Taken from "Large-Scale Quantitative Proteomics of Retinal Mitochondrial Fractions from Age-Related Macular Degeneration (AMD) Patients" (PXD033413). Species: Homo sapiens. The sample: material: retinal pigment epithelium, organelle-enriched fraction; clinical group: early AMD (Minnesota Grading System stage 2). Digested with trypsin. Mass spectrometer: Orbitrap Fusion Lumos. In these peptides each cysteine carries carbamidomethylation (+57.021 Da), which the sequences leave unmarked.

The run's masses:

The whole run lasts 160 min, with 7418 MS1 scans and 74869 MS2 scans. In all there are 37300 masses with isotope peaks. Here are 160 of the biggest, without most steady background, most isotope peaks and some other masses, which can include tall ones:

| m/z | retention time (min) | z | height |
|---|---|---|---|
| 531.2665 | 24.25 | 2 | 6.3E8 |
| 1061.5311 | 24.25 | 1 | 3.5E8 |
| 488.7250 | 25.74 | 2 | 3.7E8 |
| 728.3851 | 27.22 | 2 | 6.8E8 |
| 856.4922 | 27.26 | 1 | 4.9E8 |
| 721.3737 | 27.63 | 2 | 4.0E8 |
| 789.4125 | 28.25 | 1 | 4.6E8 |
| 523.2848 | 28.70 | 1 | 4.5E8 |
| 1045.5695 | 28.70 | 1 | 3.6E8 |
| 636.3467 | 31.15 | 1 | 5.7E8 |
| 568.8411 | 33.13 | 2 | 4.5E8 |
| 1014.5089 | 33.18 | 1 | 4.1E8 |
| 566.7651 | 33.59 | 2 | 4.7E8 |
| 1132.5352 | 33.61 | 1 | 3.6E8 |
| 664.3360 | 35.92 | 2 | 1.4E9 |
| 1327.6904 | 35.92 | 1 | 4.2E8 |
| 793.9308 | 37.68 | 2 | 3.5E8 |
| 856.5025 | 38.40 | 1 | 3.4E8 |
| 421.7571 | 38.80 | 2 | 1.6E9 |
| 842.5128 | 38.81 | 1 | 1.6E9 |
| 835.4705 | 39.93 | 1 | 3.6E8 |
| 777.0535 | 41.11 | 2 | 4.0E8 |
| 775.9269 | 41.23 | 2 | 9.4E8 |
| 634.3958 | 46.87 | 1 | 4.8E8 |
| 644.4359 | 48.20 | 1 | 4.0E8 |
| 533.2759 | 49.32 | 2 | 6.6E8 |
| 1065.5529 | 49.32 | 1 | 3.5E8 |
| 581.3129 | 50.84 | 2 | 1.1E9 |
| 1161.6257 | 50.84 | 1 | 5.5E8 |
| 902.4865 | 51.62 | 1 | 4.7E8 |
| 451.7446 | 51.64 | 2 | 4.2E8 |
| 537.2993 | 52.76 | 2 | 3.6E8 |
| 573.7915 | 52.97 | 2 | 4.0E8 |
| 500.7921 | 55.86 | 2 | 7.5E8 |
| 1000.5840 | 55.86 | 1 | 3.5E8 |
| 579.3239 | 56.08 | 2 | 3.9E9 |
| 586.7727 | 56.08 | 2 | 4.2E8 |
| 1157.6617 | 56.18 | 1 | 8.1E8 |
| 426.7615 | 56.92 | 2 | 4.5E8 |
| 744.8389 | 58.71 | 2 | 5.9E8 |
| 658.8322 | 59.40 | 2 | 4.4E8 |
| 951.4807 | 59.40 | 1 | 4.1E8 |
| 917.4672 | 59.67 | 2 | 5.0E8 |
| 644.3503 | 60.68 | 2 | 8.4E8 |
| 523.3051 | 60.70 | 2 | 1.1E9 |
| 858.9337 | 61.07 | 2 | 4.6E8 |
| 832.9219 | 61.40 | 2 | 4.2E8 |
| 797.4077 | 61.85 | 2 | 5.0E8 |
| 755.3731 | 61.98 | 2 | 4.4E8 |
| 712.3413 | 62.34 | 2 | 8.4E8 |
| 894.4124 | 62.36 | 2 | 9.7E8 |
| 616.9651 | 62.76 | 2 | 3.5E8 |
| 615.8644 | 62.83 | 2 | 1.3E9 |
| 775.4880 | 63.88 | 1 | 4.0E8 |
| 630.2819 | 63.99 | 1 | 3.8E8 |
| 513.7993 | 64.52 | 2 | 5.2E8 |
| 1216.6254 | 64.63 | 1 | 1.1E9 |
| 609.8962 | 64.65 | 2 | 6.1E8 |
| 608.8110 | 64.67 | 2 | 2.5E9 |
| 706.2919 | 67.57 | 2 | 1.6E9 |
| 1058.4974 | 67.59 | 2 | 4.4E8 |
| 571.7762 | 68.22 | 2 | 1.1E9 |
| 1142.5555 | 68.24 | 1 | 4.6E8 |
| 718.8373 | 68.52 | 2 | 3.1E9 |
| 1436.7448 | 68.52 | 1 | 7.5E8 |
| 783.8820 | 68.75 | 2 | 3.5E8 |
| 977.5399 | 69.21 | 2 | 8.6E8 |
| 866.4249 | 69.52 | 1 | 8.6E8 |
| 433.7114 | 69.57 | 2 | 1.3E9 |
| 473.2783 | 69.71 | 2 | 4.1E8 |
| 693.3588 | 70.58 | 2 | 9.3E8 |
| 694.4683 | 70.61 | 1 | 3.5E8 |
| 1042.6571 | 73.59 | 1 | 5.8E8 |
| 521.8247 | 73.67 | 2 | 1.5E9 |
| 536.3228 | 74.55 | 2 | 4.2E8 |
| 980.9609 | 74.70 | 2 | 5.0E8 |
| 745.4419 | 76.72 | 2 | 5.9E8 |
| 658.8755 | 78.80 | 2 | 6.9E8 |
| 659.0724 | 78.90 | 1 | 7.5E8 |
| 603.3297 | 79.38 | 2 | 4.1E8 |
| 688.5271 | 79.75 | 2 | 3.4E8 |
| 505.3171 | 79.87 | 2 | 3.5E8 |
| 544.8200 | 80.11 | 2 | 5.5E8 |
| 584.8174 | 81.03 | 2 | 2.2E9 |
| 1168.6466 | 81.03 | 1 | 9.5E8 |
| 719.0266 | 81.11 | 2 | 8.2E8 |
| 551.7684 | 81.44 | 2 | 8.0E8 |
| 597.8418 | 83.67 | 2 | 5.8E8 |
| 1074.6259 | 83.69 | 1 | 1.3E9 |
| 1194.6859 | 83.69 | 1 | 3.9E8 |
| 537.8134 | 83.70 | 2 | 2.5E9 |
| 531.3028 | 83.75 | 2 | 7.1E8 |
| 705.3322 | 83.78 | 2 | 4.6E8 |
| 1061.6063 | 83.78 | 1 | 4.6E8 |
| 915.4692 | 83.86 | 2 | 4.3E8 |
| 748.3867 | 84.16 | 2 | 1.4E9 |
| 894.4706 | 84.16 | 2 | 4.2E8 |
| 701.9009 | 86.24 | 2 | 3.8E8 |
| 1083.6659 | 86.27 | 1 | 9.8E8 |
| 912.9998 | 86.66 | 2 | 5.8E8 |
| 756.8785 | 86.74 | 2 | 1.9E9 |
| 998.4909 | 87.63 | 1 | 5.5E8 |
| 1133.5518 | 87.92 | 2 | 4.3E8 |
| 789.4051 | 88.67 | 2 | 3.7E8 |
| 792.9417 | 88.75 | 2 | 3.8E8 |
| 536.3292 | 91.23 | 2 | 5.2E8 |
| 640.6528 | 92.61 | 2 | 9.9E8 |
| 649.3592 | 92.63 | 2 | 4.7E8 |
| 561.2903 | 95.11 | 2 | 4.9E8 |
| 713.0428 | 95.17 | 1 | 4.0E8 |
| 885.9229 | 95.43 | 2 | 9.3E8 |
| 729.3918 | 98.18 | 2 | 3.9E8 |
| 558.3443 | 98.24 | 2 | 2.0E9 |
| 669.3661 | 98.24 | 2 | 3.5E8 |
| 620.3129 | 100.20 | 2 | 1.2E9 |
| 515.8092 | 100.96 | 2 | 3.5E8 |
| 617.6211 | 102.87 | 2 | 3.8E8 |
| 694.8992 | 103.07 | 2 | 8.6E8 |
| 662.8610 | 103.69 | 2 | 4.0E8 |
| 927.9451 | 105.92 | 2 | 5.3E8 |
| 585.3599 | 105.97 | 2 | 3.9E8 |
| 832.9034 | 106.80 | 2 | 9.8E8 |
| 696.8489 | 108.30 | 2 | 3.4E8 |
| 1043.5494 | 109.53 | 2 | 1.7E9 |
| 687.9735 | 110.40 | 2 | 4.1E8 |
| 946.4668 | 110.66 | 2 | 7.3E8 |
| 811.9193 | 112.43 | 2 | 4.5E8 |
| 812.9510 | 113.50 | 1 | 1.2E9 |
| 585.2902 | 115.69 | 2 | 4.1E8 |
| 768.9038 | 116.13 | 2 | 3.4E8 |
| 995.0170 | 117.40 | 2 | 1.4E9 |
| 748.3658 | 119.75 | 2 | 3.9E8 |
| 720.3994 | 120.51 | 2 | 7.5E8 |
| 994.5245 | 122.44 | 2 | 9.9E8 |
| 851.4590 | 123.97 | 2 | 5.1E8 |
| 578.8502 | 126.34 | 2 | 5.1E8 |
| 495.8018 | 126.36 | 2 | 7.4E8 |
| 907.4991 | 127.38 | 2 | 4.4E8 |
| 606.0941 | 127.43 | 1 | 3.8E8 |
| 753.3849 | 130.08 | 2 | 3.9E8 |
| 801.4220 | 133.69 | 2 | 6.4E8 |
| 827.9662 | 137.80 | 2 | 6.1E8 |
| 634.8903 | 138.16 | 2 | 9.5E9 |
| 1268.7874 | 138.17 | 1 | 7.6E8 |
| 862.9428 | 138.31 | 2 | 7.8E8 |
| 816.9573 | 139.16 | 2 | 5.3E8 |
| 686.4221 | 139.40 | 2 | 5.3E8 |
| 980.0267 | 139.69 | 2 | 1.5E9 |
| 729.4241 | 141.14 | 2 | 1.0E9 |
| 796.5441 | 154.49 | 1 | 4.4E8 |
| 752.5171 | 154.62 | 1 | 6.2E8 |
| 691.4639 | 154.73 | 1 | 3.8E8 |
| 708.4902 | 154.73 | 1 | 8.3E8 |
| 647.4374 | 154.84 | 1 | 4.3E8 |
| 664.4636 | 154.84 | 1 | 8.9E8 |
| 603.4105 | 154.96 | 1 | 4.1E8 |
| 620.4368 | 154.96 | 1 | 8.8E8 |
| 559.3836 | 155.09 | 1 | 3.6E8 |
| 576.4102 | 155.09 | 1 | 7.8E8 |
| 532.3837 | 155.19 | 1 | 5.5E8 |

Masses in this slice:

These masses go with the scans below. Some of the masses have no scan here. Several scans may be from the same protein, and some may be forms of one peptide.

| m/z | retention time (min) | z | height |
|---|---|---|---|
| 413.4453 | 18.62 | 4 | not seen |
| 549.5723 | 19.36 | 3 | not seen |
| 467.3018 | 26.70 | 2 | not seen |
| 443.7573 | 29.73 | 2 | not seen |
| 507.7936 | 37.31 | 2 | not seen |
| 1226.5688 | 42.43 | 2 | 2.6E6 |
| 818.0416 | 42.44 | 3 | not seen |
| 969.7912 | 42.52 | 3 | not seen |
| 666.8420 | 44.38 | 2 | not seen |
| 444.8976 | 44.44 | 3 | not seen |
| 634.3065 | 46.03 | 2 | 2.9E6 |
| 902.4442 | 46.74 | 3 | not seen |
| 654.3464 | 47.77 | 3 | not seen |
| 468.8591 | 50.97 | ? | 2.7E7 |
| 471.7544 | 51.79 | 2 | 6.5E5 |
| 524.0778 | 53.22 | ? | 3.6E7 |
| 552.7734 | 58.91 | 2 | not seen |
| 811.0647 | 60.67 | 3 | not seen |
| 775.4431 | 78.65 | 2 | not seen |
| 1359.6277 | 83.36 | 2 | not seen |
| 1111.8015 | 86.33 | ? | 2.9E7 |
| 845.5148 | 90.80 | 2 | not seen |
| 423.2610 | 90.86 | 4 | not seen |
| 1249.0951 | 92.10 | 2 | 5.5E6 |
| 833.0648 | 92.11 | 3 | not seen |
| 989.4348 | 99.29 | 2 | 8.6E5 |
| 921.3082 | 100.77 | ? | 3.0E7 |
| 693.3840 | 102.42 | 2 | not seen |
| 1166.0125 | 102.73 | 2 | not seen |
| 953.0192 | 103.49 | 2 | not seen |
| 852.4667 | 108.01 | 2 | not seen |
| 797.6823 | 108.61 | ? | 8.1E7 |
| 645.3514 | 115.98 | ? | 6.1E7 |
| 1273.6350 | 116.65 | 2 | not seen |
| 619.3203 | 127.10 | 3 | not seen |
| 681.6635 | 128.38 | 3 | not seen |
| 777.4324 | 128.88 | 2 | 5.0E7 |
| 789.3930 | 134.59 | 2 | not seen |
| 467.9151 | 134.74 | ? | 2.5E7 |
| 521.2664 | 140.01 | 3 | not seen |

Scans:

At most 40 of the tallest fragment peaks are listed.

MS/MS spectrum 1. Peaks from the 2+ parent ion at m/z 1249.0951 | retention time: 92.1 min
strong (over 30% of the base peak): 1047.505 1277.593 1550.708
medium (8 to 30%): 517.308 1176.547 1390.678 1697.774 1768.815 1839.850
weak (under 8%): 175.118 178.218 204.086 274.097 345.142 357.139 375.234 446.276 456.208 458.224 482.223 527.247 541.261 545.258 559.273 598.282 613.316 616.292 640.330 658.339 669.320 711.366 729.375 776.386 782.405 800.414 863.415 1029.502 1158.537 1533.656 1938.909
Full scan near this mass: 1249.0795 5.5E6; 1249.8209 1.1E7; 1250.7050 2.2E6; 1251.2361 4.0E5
Top hit: LASGETVAAFCLTEPSSGSDAASIR [firm, 99%]
From: Very long-chain specific acyl-CoA dehydrogenase, mitochondrial (ACADVL, P49748)
Peak identities:
175.118,y(1) +R
375.234,y(3) +SI
446.276,y(4) +A
517.308,y(5) +A
776.386,y(8) +GSD
863.415,y(9) +S
1047.505,y(11) +PS
1176.547,y(12) +E
1277.593,y(13) +T
1390.678,y(14) +L
1550.708,y(15) +C
1697.774,y(16) +F
1768.815,y(17) +A
1839.850,y(18) +A
1938.909,y(19) +V
458.224,b(5)
559.273,b(6) +T
658.339,b(7) +V
729.375,b(8) +A
800.414,b(9) +A
1029.502,y(11)-H2O
1158.537,y(12)-H2O
541.261,b(6)-H2O
640.330,b(7)-H2O
711.366,b(8)-H2O
782.405,b(9)-H2O
345.142,int(ASGE)

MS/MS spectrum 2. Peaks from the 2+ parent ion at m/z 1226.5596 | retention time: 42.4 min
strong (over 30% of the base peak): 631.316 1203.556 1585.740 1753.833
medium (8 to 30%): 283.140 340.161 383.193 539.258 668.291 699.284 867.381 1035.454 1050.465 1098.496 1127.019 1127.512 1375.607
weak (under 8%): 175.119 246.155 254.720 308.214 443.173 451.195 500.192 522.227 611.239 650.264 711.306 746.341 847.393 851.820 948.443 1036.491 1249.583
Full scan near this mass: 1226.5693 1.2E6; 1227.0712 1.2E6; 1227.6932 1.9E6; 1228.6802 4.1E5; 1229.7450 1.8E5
Top hit: AQGPGQCPAPLGDPASTTDGAQEAR [firm, 99%]
From: Interferon-induced transmembrane protein 10 (IFITM10, A6NMD0)
Peak identities:
175.119,y(1) +R
246.155,y(2) +A
631.316,y(6)
746.341,y(7) +D
847.393,y(8) +T
948.443,y(9) +T
1035.454,y(10) +S
1203.556,y(12) +PA
1375.607,y(14) +GD
1585.740,y(16) +PL
1753.833,y(18) +PA
1098.496,y(22)++
1127.019,y(23)++ +G
539.258,b(6)
699.284,b(7) +C
867.381,b(9) +PA
1249.583,b(13)
522.227,b(6)-NH3
283.140,int(QGP)
340.161,int(QGPG)
383.193,int(PLGD)
443.173,int(PGQC)
1127.512,y(23)++ isotope

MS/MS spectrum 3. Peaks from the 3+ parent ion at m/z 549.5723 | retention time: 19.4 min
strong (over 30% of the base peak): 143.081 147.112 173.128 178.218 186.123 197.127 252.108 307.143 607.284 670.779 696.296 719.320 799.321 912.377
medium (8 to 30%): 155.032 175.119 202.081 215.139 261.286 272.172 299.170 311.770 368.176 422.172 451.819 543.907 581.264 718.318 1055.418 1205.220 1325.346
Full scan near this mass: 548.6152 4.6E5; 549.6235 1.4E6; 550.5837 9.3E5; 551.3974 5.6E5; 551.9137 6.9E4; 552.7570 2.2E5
Top hit: HNSLEDTDQGKN(deam)CK [firm, 99%]
From: BTB/POZ domain-containing protein KCTD4 (KCTD4, Q8WVF5)
Peak identities:
147.112,y(1) +K
307.143,y(2) +C
422.172,y(3) +N(deam)
607.284,y(5) +GK
368.176,y(6)++ +Q
252.108,b(2) +HN
581.264,b(5) +SLE
696.296,b(6) +D
912.377,b(8) +TD
670.779,b(12)++
718.318,y(6)-NH3
543.907,precursor-NH3+++
186.123,int(GK)
202.081,int(NS)

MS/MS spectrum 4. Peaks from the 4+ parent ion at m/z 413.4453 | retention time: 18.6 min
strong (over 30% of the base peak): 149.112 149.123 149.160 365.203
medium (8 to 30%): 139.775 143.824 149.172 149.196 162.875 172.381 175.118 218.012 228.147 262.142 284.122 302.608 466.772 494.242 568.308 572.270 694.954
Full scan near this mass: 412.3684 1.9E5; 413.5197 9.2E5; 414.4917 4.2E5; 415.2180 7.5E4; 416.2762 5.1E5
Top hit: ARHEPVNHSDM(ox)VDK [good, 90%]
From: Unconventional myosin-VIIa (MYO7A, Q13402)
Peak identities:
262.142,y(2) +DK
228.147,b(2) +AR
365.203,b(3) +H
494.242,b(4) +E
572.270,b(10)++

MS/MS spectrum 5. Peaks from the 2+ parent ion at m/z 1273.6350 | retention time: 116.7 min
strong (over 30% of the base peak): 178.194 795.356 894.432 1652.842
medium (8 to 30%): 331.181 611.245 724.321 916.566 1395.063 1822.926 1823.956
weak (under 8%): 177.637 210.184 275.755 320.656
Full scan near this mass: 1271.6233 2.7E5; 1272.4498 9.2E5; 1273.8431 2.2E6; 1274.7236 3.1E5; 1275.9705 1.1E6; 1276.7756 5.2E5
Top hit: EEGSAHLAVPGVYFTCPLTGATLR [tentative, 60%]
From: UBX domain-containing protein 6 (UBXN6, Q9BZV1), if the peptide is right
Peak identities:
1652.842,y(15)
1822.926,y(17) +AV
611.245,b(6)
724.321,b(7) +L
795.356,b(8) +A
894.432,b(9) +V

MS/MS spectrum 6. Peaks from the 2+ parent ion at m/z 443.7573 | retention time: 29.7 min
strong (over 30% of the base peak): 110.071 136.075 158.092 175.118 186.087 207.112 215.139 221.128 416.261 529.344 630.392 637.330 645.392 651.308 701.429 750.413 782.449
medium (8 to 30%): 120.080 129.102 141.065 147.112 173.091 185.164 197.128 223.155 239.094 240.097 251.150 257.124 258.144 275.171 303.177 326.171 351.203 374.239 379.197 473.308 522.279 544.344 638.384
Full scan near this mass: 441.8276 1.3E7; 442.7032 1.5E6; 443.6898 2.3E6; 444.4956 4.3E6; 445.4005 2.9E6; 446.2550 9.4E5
Top hit: NAATLIQR [firm, 99%]
From: Unconventional myosin-VIIa (MYO7A, Q13402)
Peak identities:
175.118,y(1) +R
303.177,y(2) +Q
416.261,y(3) +I
529.344,y(4) +L
630.392,y(5) +T
701.429,y(6) +A
186.087,b(2) +NA
257.124,b(3) +A
240.097,b(3)-NH3
158.092,a(2)

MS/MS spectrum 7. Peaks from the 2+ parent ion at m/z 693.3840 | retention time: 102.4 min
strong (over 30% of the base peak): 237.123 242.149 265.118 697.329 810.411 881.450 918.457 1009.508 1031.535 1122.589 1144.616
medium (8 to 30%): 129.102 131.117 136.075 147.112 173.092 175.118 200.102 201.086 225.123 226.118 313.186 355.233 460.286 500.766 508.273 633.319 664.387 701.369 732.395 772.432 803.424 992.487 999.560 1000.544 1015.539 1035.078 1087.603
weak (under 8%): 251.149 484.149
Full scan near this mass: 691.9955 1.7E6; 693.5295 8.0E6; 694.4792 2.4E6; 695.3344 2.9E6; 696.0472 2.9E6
Top hit: LQILDAVSLEER [firm, 99%]
From: Lon protease homolog 2, peroxisomal (LONP2, Q86WA8)
Peak identities:
175.118,y(1) +R
633.319,y(5)
803.424,y(7) +AV
918.457,y(8) +D
1031.535,y(9) +L
1144.616,y(10) +I
242.149,b(2) +LQ
355.233,b(3) +I
225.123,b(2)-NH3
Looks chimeric with: TYLQALPYFDR (2+), giving b(2) 265.118, y(5) 697.329, y(6) 810.411, y(7) 881.450, y(8) 1009.508, y(9) 1122.589

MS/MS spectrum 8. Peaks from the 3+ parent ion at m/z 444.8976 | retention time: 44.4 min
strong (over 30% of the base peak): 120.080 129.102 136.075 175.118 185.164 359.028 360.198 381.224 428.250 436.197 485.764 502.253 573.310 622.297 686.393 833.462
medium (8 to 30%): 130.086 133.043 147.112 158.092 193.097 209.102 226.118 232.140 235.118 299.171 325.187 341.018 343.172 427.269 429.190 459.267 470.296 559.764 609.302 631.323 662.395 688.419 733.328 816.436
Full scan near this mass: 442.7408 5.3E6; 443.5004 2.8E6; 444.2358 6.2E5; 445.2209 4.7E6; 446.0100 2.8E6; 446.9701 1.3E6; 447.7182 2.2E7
Top hit: AGYAHFLNVQGR [firm, 99%]
From: Iron-sulfur cluster assembly factor IBA57, mitochondrial (IBA57, Q5T440)
Peak identities:
175.118,y(1) +R
232.140,y(2) +G
360.198,y(3) +Q
459.267,y(4) +V
573.310,y(5) +N
686.393,y(6) +L
833.462,y(7) +F
485.764,y(8)++ +H
631.323,y(11)++ +GYA
158.092,y(1)-NH3
343.172,y(3)-NH3
816.436,y(7)-NH3
209.102,int(AH)
429.190,int(GYAH)
120.080,immonium F
136.075,immonium Y

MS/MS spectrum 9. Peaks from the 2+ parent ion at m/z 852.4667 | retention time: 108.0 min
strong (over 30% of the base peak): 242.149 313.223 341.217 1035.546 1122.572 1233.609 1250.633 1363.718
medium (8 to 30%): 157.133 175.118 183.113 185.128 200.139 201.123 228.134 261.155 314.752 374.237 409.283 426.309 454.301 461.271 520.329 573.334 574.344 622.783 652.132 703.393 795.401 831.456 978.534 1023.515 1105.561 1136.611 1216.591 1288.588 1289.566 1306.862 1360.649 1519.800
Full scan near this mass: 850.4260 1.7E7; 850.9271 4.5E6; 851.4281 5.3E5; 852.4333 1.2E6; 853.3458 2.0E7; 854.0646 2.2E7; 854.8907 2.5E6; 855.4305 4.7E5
Top hit: LAGVLQSGFQELSLNK [firm, 99%]
From: Lysophospholipid acyltransferase 5 (LPCAT3, Q6P1A2)
Peak identities:
261.155,y(2) +NK
374.237,y(3) +L
461.271,y(4) +S
703.393,y(6) +EL
831.456,y(7) +Q
1035.546,y(9) +GF
1122.572,y(10) +S
1250.633,y(11) +Q
1363.718,y(12) +L
1519.800,y(14) +GV
185.128,b(2) +LA
242.149,b(3) +G
341.217,b(4) +V
454.301,b(5) +L
1105.561,y(10)-NH3
1233.609,y(11)-NH3
157.133,a(2)
313.223,a(4)
426.309,a(5)
183.113,int(LS-H2O)
200.139,int(LN-CO)
201.123,int(LS)
228.134,int(LN)

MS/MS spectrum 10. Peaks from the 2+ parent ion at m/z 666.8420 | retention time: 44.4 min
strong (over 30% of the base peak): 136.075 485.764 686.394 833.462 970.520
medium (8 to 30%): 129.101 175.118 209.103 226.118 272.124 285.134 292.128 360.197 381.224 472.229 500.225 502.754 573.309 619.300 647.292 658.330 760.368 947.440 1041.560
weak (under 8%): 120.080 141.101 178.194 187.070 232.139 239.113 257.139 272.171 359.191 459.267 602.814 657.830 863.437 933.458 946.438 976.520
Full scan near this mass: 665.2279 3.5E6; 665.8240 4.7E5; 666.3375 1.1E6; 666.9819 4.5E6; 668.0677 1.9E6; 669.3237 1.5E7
Same neutral mass as scan 8, at another charge and at about the same time. The peaks in common include scan 8's y(1), y(2), y(3), y(4), y(5), y(6), y(7) and y(8)++.
Top hit: AGYAHFLNVQGR [firm, 99%]
From: Iron-sulfur cluster assembly factor IBA57, mitochondrial (IBA57, Q5T440)
Peak identities:
175.118,y(1) +R
232.139,y(2) +G
360.197,y(3) +Q
459.267,y(4) +V
573.309,y(5) +N
686.394,y(6) +L
833.462,y(7) +F
970.520,y(8) +H
485.764,y(8)++
1041.560,y(9) +A
602.814,y(10)++ +Y
292.128,b(3) +AGY
500.225,b(5) +AH
647.292,b(6) +F
472.229,a(5)
619.300,a(6)
658.330,precursor-NH3++
209.103,int(AH)
257.139,int(HF-CO)
285.134,int(HF)
120.080,immonium F
136.075,immonium Y

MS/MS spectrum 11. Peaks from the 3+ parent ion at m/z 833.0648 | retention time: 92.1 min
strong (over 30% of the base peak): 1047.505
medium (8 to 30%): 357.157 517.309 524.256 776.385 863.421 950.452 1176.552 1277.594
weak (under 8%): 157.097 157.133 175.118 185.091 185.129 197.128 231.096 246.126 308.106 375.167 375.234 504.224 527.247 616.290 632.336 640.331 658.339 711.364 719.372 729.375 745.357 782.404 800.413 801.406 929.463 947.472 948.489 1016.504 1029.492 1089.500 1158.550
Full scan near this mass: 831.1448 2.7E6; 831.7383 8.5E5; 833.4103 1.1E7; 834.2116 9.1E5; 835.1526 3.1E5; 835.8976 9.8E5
The same neutral mass as scan 1, in a different charge state and at about the same time. The peaks in common include scan 1's y(1), y(3), y(5), y(8), y(9), y(11), y(12) and y(13).
Top hit: LASGETVAAFCLTEPSSGSDAASIR [firm, 99%]
From: Very long-chain specific acyl-CoA dehydrogenase, mitochondrial (ACADVL, P49748)
Peak identities:
175.118,y(1) +R
375.234,y(3) +SI
517.309,y(5) +AA
632.336,y(6) +D
719.372,y(7) +S
776.385,y(8) +G
863.421,y(9) +S
950.452,y(10) +S
1047.505,y(11) +P
524.256,y(11)++
1176.552,y(12) +E
1277.594,y(13) +T
185.129,b(2) +LA
658.339,b(7)
729.375,b(8) +A
800.413,b(9) +A
1029.492,y(11)-H2O
640.331,b(7)-H2O
711.364,b(8)-H2O
782.404,b(9)-H2O
929.463,b(10)-H2O
1089.500,b(11)-H2O
157.133,a(2)
157.097,int(PS-CO)
185.091,int(PS)
231.096,int(ET)
308.106,int(FC)
357.157,int(CLT-H2O)
375.167,int(CLT)

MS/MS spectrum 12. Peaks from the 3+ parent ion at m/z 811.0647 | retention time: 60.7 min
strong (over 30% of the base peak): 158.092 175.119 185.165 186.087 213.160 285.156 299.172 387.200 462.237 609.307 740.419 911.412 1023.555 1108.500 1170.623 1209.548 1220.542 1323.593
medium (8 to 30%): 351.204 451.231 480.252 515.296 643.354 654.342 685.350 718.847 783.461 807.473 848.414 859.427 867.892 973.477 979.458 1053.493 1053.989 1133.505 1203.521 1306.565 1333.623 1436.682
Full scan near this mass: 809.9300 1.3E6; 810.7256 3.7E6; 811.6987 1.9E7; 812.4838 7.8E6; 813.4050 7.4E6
Top hit: LVLGNLSGTDQLSCNSEQKPDR [firm, 99%]
From: Tyrosine-protein phosphatase non-receptor type 13 (PTPN13, Q12923)
Peak identities:
175.119,y(1) +R
387.200,y(3) +PD
515.296,y(4) +K
643.354,y(5) +Q
859.427,y(7) +SE
973.477,y(8) +N
1133.505,y(9) +C
1220.542,y(10) +S
1333.623,y(11) +L
867.892,y(15)++
911.412,y(16)++ +S
1053.493,y(19)++ +GNL
213.160,b(2) +LV
158.092,y(1)-NH3
1203.521,y(10)-NH3
185.165,a(2)
285.156,int(LGN)
1053.989,y(19)++ isotope
Looks chimeric with: NAINTEMYHEIMR (2+), giving b(2) 186.087, b(3) 299.172, y(5) 685.350, y(6) 848.414, y(7) 979.458, y(8) 1108.500, y(9) 1209.548, y(10) 1323.593

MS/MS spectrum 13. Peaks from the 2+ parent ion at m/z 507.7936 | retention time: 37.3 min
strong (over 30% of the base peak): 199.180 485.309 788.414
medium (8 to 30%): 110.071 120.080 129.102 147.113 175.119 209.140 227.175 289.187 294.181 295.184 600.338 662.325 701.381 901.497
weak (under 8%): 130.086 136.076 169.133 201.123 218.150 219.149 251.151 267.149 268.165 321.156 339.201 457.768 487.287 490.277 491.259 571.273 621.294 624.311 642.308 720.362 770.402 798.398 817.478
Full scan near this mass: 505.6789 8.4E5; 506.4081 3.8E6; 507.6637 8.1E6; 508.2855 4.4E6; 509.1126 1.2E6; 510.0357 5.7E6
Top hit: LLSTDPVAAK [firm, 99%]
From: AP-1 complex subunit beta-1 (AP1B1, Q10567)
Peak identities:
147.113,y(1) +K
218.150,y(2) +A
289.187,y(3) +A
485.309,y(5) +PV
600.338,y(6) +D
701.381,y(7) +T
788.414,y(8) +S
901.497,y(9) +L
227.175,b(2) +LL
129.102,y(1)-H2O
130.086,y(1)-NH3
201.123,y(2)-NH3
770.402,y(8)-H2O
199.180,a(2)
268.165,int(PVA)
339.201,int(PVAA)

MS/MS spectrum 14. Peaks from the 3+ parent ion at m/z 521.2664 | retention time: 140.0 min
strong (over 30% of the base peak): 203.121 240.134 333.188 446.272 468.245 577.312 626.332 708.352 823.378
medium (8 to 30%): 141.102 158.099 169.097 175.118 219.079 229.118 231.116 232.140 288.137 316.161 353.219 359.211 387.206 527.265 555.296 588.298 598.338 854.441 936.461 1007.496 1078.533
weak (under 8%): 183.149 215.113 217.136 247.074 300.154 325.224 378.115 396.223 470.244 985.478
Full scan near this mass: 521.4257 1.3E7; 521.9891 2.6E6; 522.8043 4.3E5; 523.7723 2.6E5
Top hit: MVGVPAALDMMLTGR [firm, 99%]
From: Trifunctional enzyme subunit alpha, mitochondrial (HADHA, P40939)
Peak identities:
175.118,y(1) +R
232.140,y(2) +G
333.188,y(3) +T
446.272,y(4) +L
577.312,y(5) +M
708.352,y(6) +M
823.378,y(7) +D
936.461,y(8) +L
1007.496,y(9) +A
1078.533,y(10) +A
588.298,y(11)++ +P
231.116,b(2) +MV
288.137,b(3) +G
387.206,b(4) +V
555.296,b(6) +PA
626.332,b(7) +A
854.441,b(9) +LD
985.478,b(10) +M
215.113,y(2)-NH3
316.161,y(3)-NH3
203.121,a(2)
359.211,a(4)
598.338,a(7)
141.102,int(PA-CO)
169.097,int(PA)
219.079,int(DM-CO)
229.118,int(LD)
240.134,int(PAA)
247.074,int(DM)
300.154,int(ALD)
353.219,int(VGVP)
378.115,int(DMM)
468.245,int(PAALD)

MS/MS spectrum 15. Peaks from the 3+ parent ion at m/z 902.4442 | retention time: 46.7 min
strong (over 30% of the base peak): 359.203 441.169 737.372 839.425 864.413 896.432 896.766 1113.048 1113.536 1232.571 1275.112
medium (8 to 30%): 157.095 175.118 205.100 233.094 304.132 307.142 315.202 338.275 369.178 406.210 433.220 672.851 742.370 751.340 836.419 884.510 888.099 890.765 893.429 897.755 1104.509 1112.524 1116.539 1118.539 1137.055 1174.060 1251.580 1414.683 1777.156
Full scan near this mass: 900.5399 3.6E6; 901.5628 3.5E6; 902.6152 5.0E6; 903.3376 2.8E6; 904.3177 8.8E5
Top hit: RFESSSGLPGVDETLSQGQSQRPSR [good, 90%]
From: Tyrosine-protein phosphatase non-receptor type 13 (PTPN13, Q12923)
Peak identities:
175.118,y(1) +R
359.203,y(3) +PS
672.851,y(12)++
737.372,y(13)++ +E
1137.055,y(22)++
1275.112,y(24)++ +FE
433.220,b(3) +RFE
751.340,b(7)
864.413,b(8) +L
1174.060,b(22)++
1113.536,y(10)-NH3
836.419,a(8)
896.432,precursor-H2O+++
896.766,precursor-NH3+++
157.095,int(GV)
369.178,int(PGVD)

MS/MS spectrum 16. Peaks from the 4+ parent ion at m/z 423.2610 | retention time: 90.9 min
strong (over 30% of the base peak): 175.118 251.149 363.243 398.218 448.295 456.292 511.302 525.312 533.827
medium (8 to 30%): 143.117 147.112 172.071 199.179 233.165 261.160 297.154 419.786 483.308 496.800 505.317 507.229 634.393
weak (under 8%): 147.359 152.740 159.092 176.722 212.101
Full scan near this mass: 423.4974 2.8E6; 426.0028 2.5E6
Top hit: LHFIIGNGILRPALR [firm, 99%]
From: Unconventional myosin-VIIa (MYO7A, Q13402)
Peak identities:
175.118,y(1) +R
456.292,y(4) +PAL
363.243,y(6)++ +LR
419.786,y(7)++ +I
448.295,y(8)++ +G
505.317,y(9)++ +N
533.827,y(10)++ +G
251.149,b(2) +LH
398.218,b(3) +F
511.302,b(4) +I
496.800,y(9)-NH3++
525.312,y(10)-NH3++
483.308,a(4)
172.071,int(GN)
233.165,int(FI-CO)
261.160,int(FI)

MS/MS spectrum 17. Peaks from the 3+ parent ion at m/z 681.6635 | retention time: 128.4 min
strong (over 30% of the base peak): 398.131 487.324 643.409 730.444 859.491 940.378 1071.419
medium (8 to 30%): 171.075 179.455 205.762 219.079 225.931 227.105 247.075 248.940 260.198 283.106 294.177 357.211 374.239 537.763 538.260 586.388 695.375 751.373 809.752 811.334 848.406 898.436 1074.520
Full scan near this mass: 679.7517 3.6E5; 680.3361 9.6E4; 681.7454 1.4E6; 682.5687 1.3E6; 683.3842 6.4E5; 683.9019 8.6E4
Top hit: not identified

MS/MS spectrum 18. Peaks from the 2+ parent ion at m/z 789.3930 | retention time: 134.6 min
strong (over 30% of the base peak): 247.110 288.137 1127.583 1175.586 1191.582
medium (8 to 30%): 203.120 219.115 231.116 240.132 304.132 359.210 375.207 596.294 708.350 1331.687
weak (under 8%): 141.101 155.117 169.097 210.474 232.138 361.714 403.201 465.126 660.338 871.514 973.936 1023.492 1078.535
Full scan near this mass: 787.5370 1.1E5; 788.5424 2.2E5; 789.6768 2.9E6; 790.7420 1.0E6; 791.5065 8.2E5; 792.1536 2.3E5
Against scan 14, this peptide measures about 15.99 Da heavier. Shared peaks include scan 14's y(2), y(6) and y(10). Moved by the same mass: scan 14's b(2) to 247.110, b(3) to 304.132, b(4) to 403.201.
Top hit: M(ox)VGVPAALDMMLTGR [good, 85%]
From: Trifunctional enzyme subunit alpha, mitochondrial (HADHA, P40939)
Peak identities:
232.138,y(2) +GR
708.350,y(6)
1078.535,y(10)
1175.586,y(11) +P
1331.687,y(13) +GV
247.110,b(2) +M(ox)V
304.132,b(3) +G
403.201,b(4) +V
240.132,b(3)-CH4SO
219.115,a(2)
375.207,a(4)
141.101,int(PA-CO)
169.097,int(PA)

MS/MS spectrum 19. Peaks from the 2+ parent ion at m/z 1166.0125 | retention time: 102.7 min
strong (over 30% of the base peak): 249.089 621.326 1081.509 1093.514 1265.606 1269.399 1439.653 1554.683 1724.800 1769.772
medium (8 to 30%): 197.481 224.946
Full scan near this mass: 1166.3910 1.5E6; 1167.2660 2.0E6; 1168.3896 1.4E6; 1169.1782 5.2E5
Top hit: EGSGFEGLDSSTASSMELEELR [tentative, 60%]
From: Golgin subfamily A member 5 (GOLGA5, Q8TBA6), if the peptide is right
Peak identities:
1093.514,y(9)
1265.606,y(11) +TA
1439.653,y(13) +SS
1554.683,y(14) +D
1724.800,y(16) +GL

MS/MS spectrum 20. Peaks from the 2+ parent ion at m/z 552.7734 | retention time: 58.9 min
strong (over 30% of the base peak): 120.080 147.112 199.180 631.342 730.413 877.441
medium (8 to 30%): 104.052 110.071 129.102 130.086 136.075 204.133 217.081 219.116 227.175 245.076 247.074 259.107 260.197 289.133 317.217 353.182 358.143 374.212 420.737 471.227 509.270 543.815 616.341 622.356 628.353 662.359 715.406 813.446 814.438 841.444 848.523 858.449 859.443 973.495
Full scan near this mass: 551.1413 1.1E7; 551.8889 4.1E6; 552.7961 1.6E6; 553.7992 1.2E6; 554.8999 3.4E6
Top hit: MDQPEMILK [firm, 99%]
From: S-adenosyl-L-methionine-dependent tRNA 4-demethylwyosine synthase TYW1 (TYW1, Q9NV66) (or a close relative)
Peak identities:
147.112,y(1) +K
260.197,y(2) +L
730.413,y(6)
973.495,y(8) +DQ
247.074,b(2) +MD
129.102,y(1)-H2O
130.086,y(1)-NH3
616.341,y(5)-NH3
841.444,y(7)-NH3
420.737,y(7)-H2O++
358.143,int(PEM)
471.227,int(PEMI)
104.052,immonium M

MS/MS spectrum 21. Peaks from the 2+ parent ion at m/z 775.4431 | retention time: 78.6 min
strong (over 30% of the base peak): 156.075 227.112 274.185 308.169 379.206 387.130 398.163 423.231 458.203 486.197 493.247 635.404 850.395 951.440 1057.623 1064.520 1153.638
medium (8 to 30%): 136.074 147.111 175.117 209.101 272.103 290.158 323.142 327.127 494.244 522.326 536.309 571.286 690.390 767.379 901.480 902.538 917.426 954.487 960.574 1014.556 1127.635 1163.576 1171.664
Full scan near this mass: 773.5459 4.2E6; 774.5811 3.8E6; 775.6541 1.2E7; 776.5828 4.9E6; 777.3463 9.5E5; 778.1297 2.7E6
Top hit: AVHANPPTLLLPVAH [firm, 99%]
From: Mannosyl-oligosaccharide glucosidase (MOGS, Q13724)
Peak identities:
156.075,y(1) +H
227.112,y(2) +A
423.231,y(4) +PV
536.309,y(5) +L
960.574,y(9)
1057.623,y(10) +P
1171.664,y(11) +N
690.390,y(13)++ +HA
308.169,b(3) +AVH
379.206,b(4) +A
493.247,b(5) +N
901.480,b(9)
1014.556,b(10) +L
1127.635,b(11) +L
209.101,y(2)-H2O
290.158,b(3)-H2O
323.142,int(HAN)
522.326,int(PPTLL)
635.404,int(PPTLLL)

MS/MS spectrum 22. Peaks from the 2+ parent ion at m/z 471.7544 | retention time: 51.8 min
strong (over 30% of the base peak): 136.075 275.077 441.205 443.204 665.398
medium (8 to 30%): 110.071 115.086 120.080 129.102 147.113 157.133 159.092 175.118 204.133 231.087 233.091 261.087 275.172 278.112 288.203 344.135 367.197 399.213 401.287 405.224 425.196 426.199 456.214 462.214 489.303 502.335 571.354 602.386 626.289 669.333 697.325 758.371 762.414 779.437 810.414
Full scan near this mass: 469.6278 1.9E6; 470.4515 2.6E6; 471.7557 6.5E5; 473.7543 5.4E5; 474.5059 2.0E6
Top hit: YNYTLLR [firm, 99%]
From: UBX domain-containing protein 6 (UBXN6, Q9BZV1)
Peak identities:
175.118,y(1) +R
288.203,y(2) +L
401.287,y(3) +L
502.335,y(4) +T
665.398,y(5) +Y
779.437,y(6) +N
278.112,b(2) +YN
762.414,y(6)-NH3
261.087,b(2)-NH3
136.075,immonium Y

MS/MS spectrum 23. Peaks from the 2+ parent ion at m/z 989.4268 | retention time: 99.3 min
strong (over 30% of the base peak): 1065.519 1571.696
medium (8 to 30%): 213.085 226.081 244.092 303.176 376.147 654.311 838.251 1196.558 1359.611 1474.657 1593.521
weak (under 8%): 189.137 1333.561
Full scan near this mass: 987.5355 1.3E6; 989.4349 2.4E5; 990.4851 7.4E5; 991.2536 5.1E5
Top hit: ENYPDYMPSNIFSDSAK [good, 90%]
From: Intermembrane lipid transfer protein VPS13D (VPS13D, Q5THJ4)
Peak identities:
654.311,y(6)
1065.519,y(10)
1196.558,y(11) +M
1359.611,y(12) +Y
1474.657,y(13) +D
1571.696,y(14) +P
244.092,b(2) +EN
226.081,b(2)-H2O
213.085,int(PD)
376.147,int(YPD)

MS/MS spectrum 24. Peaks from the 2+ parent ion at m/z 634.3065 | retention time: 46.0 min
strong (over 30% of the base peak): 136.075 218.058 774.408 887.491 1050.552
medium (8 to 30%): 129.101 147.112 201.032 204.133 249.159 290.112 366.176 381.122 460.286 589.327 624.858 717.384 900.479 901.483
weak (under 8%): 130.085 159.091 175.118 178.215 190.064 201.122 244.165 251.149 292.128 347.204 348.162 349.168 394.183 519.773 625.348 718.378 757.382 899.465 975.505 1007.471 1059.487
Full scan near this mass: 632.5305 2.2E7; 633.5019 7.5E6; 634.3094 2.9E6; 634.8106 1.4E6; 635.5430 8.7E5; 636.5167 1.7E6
Top hit: GCYIGQELTAR [firm, 99%]
From: Iron-sulfur cluster assembly factor IBA57, mitochondrial (IBA57, Q5T440)
Peak identities:
175.118,y(1) +R
347.204,y(3) +TA
460.286,y(4) +L
589.327,y(5) +E
717.384,y(6) +Q
774.408,y(7) +G
887.491,y(8) +I
1050.552,y(9) +Y
218.058,b(2) +GC
381.122,b(3) +Y
757.382,y(7)-NH3
190.064,a(2)
136.075,immonium Y

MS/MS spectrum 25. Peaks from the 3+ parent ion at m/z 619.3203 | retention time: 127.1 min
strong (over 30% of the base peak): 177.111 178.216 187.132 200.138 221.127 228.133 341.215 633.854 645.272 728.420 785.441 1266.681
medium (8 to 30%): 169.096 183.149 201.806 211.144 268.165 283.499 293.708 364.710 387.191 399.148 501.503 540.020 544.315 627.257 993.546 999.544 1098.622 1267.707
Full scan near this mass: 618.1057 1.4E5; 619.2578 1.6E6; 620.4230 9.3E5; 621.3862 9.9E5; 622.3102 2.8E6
Top hit: EADTVELAELGPLLEEK [good, 90%]
From: Adiponectin receptor protein 1 (ADIPOR1, Q96A54)
Peak identities:
728.420,y(6)
364.710,y(6)++
785.441,y(7) +G
1098.622,y(10) +AEL
645.272,b(6)
387.191,y(3)-H2O
399.148,b(4)-H2O
627.257,b(6)-H2O
268.165,int(LGP)

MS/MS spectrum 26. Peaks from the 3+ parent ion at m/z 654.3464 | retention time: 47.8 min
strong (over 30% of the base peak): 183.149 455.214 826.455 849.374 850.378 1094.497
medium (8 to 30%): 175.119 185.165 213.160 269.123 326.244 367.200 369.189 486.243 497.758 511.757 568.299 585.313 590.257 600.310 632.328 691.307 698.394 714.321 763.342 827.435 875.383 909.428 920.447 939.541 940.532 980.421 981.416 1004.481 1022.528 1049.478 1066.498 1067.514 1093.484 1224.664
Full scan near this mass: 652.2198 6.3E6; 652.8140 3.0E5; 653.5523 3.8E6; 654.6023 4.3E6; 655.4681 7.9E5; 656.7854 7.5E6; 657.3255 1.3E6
Top hit: NRDTLHGDIIQLVHSSR [firm, 99%]
From: Unconventional myosin-VIIa (MYO7A, Q13402)
Peak identities:
175.119,y(1) +R
486.243,y(4) +HSS
585.313,y(5) +V
698.394,y(6) +L
826.455,y(7) +Q
939.541,y(8) +I
1224.664,y(11) +GDI
600.310,b(5)
369.189,b(6)++ +H
909.428,b(8) +GD
455.214,b(8)++
511.757,b(9)++ +I
568.299,b(10)++ +I
632.328,b(11)++ +Q
185.165,int(LV-CO)
213.160,int(LV)

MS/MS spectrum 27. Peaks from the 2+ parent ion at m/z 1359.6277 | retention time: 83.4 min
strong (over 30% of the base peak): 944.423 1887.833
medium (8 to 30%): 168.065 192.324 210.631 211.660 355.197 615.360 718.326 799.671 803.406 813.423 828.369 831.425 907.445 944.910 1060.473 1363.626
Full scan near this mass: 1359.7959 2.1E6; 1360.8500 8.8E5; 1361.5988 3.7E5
Top hit: SEFPSGLIPPSNEPATEHPEPQQET [tentative, 60%]
From: Melanoma inhibitory activity protein 2 (MIA2, Q96PC5), if the peptide is right
Peak identities:
828.369,y(7)
1363.626,y(12)
1887.833,y(17)
944.423,y(17)++
718.326,b(7)
831.425,b(8) +I
813.423,b(8)-H2O
355.197,int(PSGL)

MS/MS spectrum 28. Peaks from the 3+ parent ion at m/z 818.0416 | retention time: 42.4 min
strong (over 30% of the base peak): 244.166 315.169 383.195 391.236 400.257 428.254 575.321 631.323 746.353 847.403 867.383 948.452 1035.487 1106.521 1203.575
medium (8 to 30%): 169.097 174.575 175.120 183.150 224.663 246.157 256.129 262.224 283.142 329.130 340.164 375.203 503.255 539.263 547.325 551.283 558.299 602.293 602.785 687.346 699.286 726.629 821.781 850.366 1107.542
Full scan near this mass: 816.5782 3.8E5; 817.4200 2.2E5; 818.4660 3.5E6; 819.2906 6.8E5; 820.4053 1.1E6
The same neutral mass as scan 2, at another charge and at about the same time. The peaks in common include scan 2's b(9), y(1), y(2), y(6), y(7), y(8), y(9) and y(12).
Top hit: AQGPGQCPAPLGDPASTTDGAQEAR [firm, 99%]
From: Interferon-induced transmembrane protein 10 (IFITM10, A6NMD0)
Peak identities:
175.120,y(1) +R
246.157,y(2) +A
375.203,y(3) +E
503.255,y(4) +Q
631.323,y(6) +GA
746.353,y(7) +D
847.403,y(8) +T
948.452,y(9) +T
1035.487,y(10) +S
1106.521,y(11) +A
1203.575,y(12) +P
602.293,y(12)++
539.263,b(6)
699.286,b(7) +C
867.383,b(9) +PA
850.366,b(9)-NH3
169.097,int(PA)
283.142,int(QGP)
329.130,int(CPA)
340.164,int(QGPG)
383.195,int(PLGD)

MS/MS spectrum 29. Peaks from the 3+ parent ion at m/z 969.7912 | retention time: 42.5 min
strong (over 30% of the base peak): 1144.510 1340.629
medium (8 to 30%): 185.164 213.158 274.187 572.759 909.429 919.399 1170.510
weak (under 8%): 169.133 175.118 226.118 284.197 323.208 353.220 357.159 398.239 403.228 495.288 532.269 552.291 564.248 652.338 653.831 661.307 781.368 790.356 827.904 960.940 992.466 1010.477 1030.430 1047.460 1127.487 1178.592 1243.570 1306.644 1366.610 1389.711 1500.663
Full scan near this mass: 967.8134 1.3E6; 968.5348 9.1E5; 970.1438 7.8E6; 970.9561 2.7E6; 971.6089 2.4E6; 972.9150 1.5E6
Top hit: VIANPPKAEEEQTCPVPQEEEEEVR [firm, 99%]
From: Adiponectin receptor protein 1 (ADIPOR1, Q96A54)
Peak identities:
175.118,y(1) +R
274.187,y(2) +V
403.228,y(3) +E
532.269,y(4) +E
661.307,y(5) +E
790.356,y(6) +E
919.399,y(7) +E
1047.460,y(8) +Q
1144.510,y(9) +P
572.759,y(9)++
1243.570,y(10) +V
1340.629,y(11) +P
1500.663,y(12) +C
213.158,b(2) +VI
284.197,b(3) +A
398.239,b(4) +N
495.288,b(5) +P
1178.592,b(11)
1306.644,b(12) +Q
653.831,b(12)++
1030.430,y(8)-NH3
1127.487,y(9)-NH3
564.248,y(9)-NH3++
1389.711,b(13)-H2O
185.164,a(2)
226.118,int(PQ)
323.208,int(PPK)
357.159,int(CPV)

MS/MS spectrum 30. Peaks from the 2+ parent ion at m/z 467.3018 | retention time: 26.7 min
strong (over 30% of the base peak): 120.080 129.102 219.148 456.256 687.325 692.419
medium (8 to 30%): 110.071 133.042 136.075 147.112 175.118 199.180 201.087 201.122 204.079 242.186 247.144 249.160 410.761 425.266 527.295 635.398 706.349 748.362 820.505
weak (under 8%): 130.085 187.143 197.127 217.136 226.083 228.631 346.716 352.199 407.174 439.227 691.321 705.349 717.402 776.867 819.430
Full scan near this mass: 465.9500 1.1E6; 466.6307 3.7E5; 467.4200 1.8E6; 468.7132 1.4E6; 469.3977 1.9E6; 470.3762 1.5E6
Top hit: IKGPLHIR [firm, 98%]
From: Iron-sulfur cluster assembly factor IBA57, mitochondrial (IBA57, Q5T440)
Peak identities:
175.118,y(1) +R
425.266,y(3) +HI
635.398,y(5) +PL
692.419,y(6) +G
346.716,y(6)++
820.505,y(7) +K
410.761,y(7)++
242.186,b(2) +IK
110.071,immonium H

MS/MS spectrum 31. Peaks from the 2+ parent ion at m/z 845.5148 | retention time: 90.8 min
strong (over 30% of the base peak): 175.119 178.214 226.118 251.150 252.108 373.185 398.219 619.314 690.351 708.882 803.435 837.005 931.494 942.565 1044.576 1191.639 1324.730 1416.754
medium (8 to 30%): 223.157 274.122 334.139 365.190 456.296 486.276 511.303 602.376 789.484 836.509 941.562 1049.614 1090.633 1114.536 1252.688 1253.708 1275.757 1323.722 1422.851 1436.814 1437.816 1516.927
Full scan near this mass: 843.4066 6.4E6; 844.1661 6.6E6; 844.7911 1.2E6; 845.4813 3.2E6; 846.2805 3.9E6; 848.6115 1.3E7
Same neutral mass as scan 16, at another charge and at about the same time. The peaks in common include scan 16's b(2), b(3), b(4), y(1) and y(4).
Top hit: LHFIIGNGILRPALR [good, 90%]
From: Unconventional myosin-VIIa (MYO7A, Q13402)
Peak identities:
175.119,y(1) +R
456.296,y(4) +PAL
251.150,b(2) +LH
398.219,b(3) +F
511.303,b(4) +I
1049.614,y(10)-NH3
1422.851,y(13)-NH3
223.157,a(2)
836.509,precursor-H2O++
837.005,precursor-NH3++

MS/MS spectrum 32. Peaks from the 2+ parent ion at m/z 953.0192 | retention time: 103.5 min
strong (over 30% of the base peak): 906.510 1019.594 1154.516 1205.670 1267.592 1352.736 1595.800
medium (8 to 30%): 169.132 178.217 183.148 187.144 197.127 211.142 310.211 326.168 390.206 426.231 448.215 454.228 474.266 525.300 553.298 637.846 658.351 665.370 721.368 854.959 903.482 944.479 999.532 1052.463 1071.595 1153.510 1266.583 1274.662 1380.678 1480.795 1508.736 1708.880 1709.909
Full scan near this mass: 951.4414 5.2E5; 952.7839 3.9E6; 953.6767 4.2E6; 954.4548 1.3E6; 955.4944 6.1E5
Top hit: VPLDGAFWIPRPPAGSPK [good, 90%]
From: Interferon-induced transmembrane protein 10 (IFITM10, A6NMD0)
Peak identities:
906.510,y(9)
1019.594,y(10) +I
1205.670,y(11) +W
1352.736,y(12) +F
1480.795,y(14) +GA
854.959,y(16)++ +LD
903.482,y(17)++ +P
197.127,b(2) +VP
310.211,b(3) +L
553.298,b(6) +DGA
999.532,b(9) +FWI
169.132,a(2)
183.148,int(PL-CO)
211.142,int(PL)
326.168,int(PLD)
454.228,int(PLDGA)
Looks chimeric with: VPLSQLLTSEDMTVSQR (2+), giving y(3) 390.206, b(5) 525.300, y(9) 1052.463, y(10) 1153.510

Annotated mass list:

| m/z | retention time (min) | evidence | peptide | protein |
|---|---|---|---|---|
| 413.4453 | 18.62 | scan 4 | ARHEPVNHSDM(ox)VDK | MYO7A |
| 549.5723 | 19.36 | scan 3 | HNSLEDTDQGKN(deam)CK | KCTD4 |
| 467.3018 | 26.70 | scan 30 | IKGPLHIR | IBA57 |
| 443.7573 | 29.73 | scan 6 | NAATLIQR | MYO7A |
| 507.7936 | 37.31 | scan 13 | LLSTDPVAAK | AP1B1 |
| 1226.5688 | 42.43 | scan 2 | AQGPGQCPAPLGDPASTTDGAQEAR | IFITM10 |
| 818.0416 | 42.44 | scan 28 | AQGPGQCPAPLGDPASTTDGAQEAR | IFITM10 |
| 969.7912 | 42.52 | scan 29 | VIANPPKAEEEQTCPVPQEEEEEVR | ADIPOR1 |
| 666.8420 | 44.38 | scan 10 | AGYAHFLNVQGR | IBA57 |
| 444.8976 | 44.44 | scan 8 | AGYAHFLNVQGR | IBA57 |
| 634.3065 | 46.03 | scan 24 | GCYIGQELTAR | IBA57 |
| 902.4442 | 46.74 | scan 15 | RFESSSGLPGVDETLSQGQSQRPSR | PTPN13 |
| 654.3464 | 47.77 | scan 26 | NRDTLHGDIIQLVHSSR | MYO7A |
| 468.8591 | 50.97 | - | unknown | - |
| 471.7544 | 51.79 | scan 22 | YNYTLLR | UBXN6 |
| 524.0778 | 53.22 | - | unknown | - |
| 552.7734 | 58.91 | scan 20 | MDQPEMILK | TYW1 (or a close relative) |
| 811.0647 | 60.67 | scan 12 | LVLGNLSGTDQLSCNSEQKPDR | PTPN13 |
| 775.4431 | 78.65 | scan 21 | AVHANPPTLLLPVAH | MOGS |
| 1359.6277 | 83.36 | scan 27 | SEFPSGLIPPSNEPATEHPEPQQET (uncertain) | MIA2, if the peptide is right |
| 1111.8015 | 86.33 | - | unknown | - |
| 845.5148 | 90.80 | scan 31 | LHFIIGNGILRPALR | MYO7A |
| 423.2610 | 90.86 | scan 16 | LHFIIGNGILRPALR | MYO7A |
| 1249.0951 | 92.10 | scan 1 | LASGETVAAFCLTEPSSGSDAASIR | ACADVL |
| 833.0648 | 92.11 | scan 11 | LASGETVAAFCLTEPSSGSDAASIR | ACADVL |
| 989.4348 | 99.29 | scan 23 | ENYPDYMPSNIFSDSAK | VPS13D |
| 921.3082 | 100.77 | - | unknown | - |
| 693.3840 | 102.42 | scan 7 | LQILDAVSLEER | LONP2 |
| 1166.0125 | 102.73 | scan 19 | EGSGFEGLDSSTASSMELEELR (uncertain) | GOLGA5, if the peptide is right |
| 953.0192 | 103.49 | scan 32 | VPLDGAFWIPRPPAGSPK | IFITM10 |
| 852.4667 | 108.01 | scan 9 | LAGVLQSGFQELSLNK | LPCAT3 |
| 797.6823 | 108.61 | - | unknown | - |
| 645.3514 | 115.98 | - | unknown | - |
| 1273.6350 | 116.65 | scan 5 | EEGSAHLAVPGVYFTCPLTGATLR (uncertain) | UBXN6, if the peptide is right |
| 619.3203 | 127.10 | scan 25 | EADTVELAELGPLLEEK | ADIPOR1 |
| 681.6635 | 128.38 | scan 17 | unknown | - |
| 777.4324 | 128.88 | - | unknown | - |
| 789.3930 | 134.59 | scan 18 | M(ox)VGVPAALDMMLTGR | HADHA |
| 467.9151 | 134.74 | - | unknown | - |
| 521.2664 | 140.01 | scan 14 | MVGVPAALDMMLTGR | HADHA |

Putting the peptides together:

- Scans 2, 28 and 32: 2 peptides of Interferon-induced transmembrane protein 10 (IFITM10, A6NMD0). These scans cover residues 29-71 of its 228 residues.
- Scans 4, 6, 16, 26 and 31: 4 peptides of Unconventional myosin-VIIa (MYO7A, Q13402). These scans cover residues 569-585, 769-776, 932-945 and 1154-1168 of its 2215 residues.
- Scans 8, 10, 24 and 30: 3 peptides of Iron-sulfur cluster assembly factor IBA57, mitochondrial (IBA57, Q5T440). These scans cover residues 94-105, 258-268 and 327-334 of its 356 residues.
- Scans 12 and 15: 2 peptides of Tyrosine-protein phosphatase non-receptor type 13 (PTPN13, Q12923). These scans cover residues 175-196 and 439-463 of its 2485 residues.
- Scans 25 and 29: 2 peptides of Adiponectin receptor protein 1 (ADIPOR1, Q96A54). These scans cover residues 21-37 and 41-65 of its 375 residues.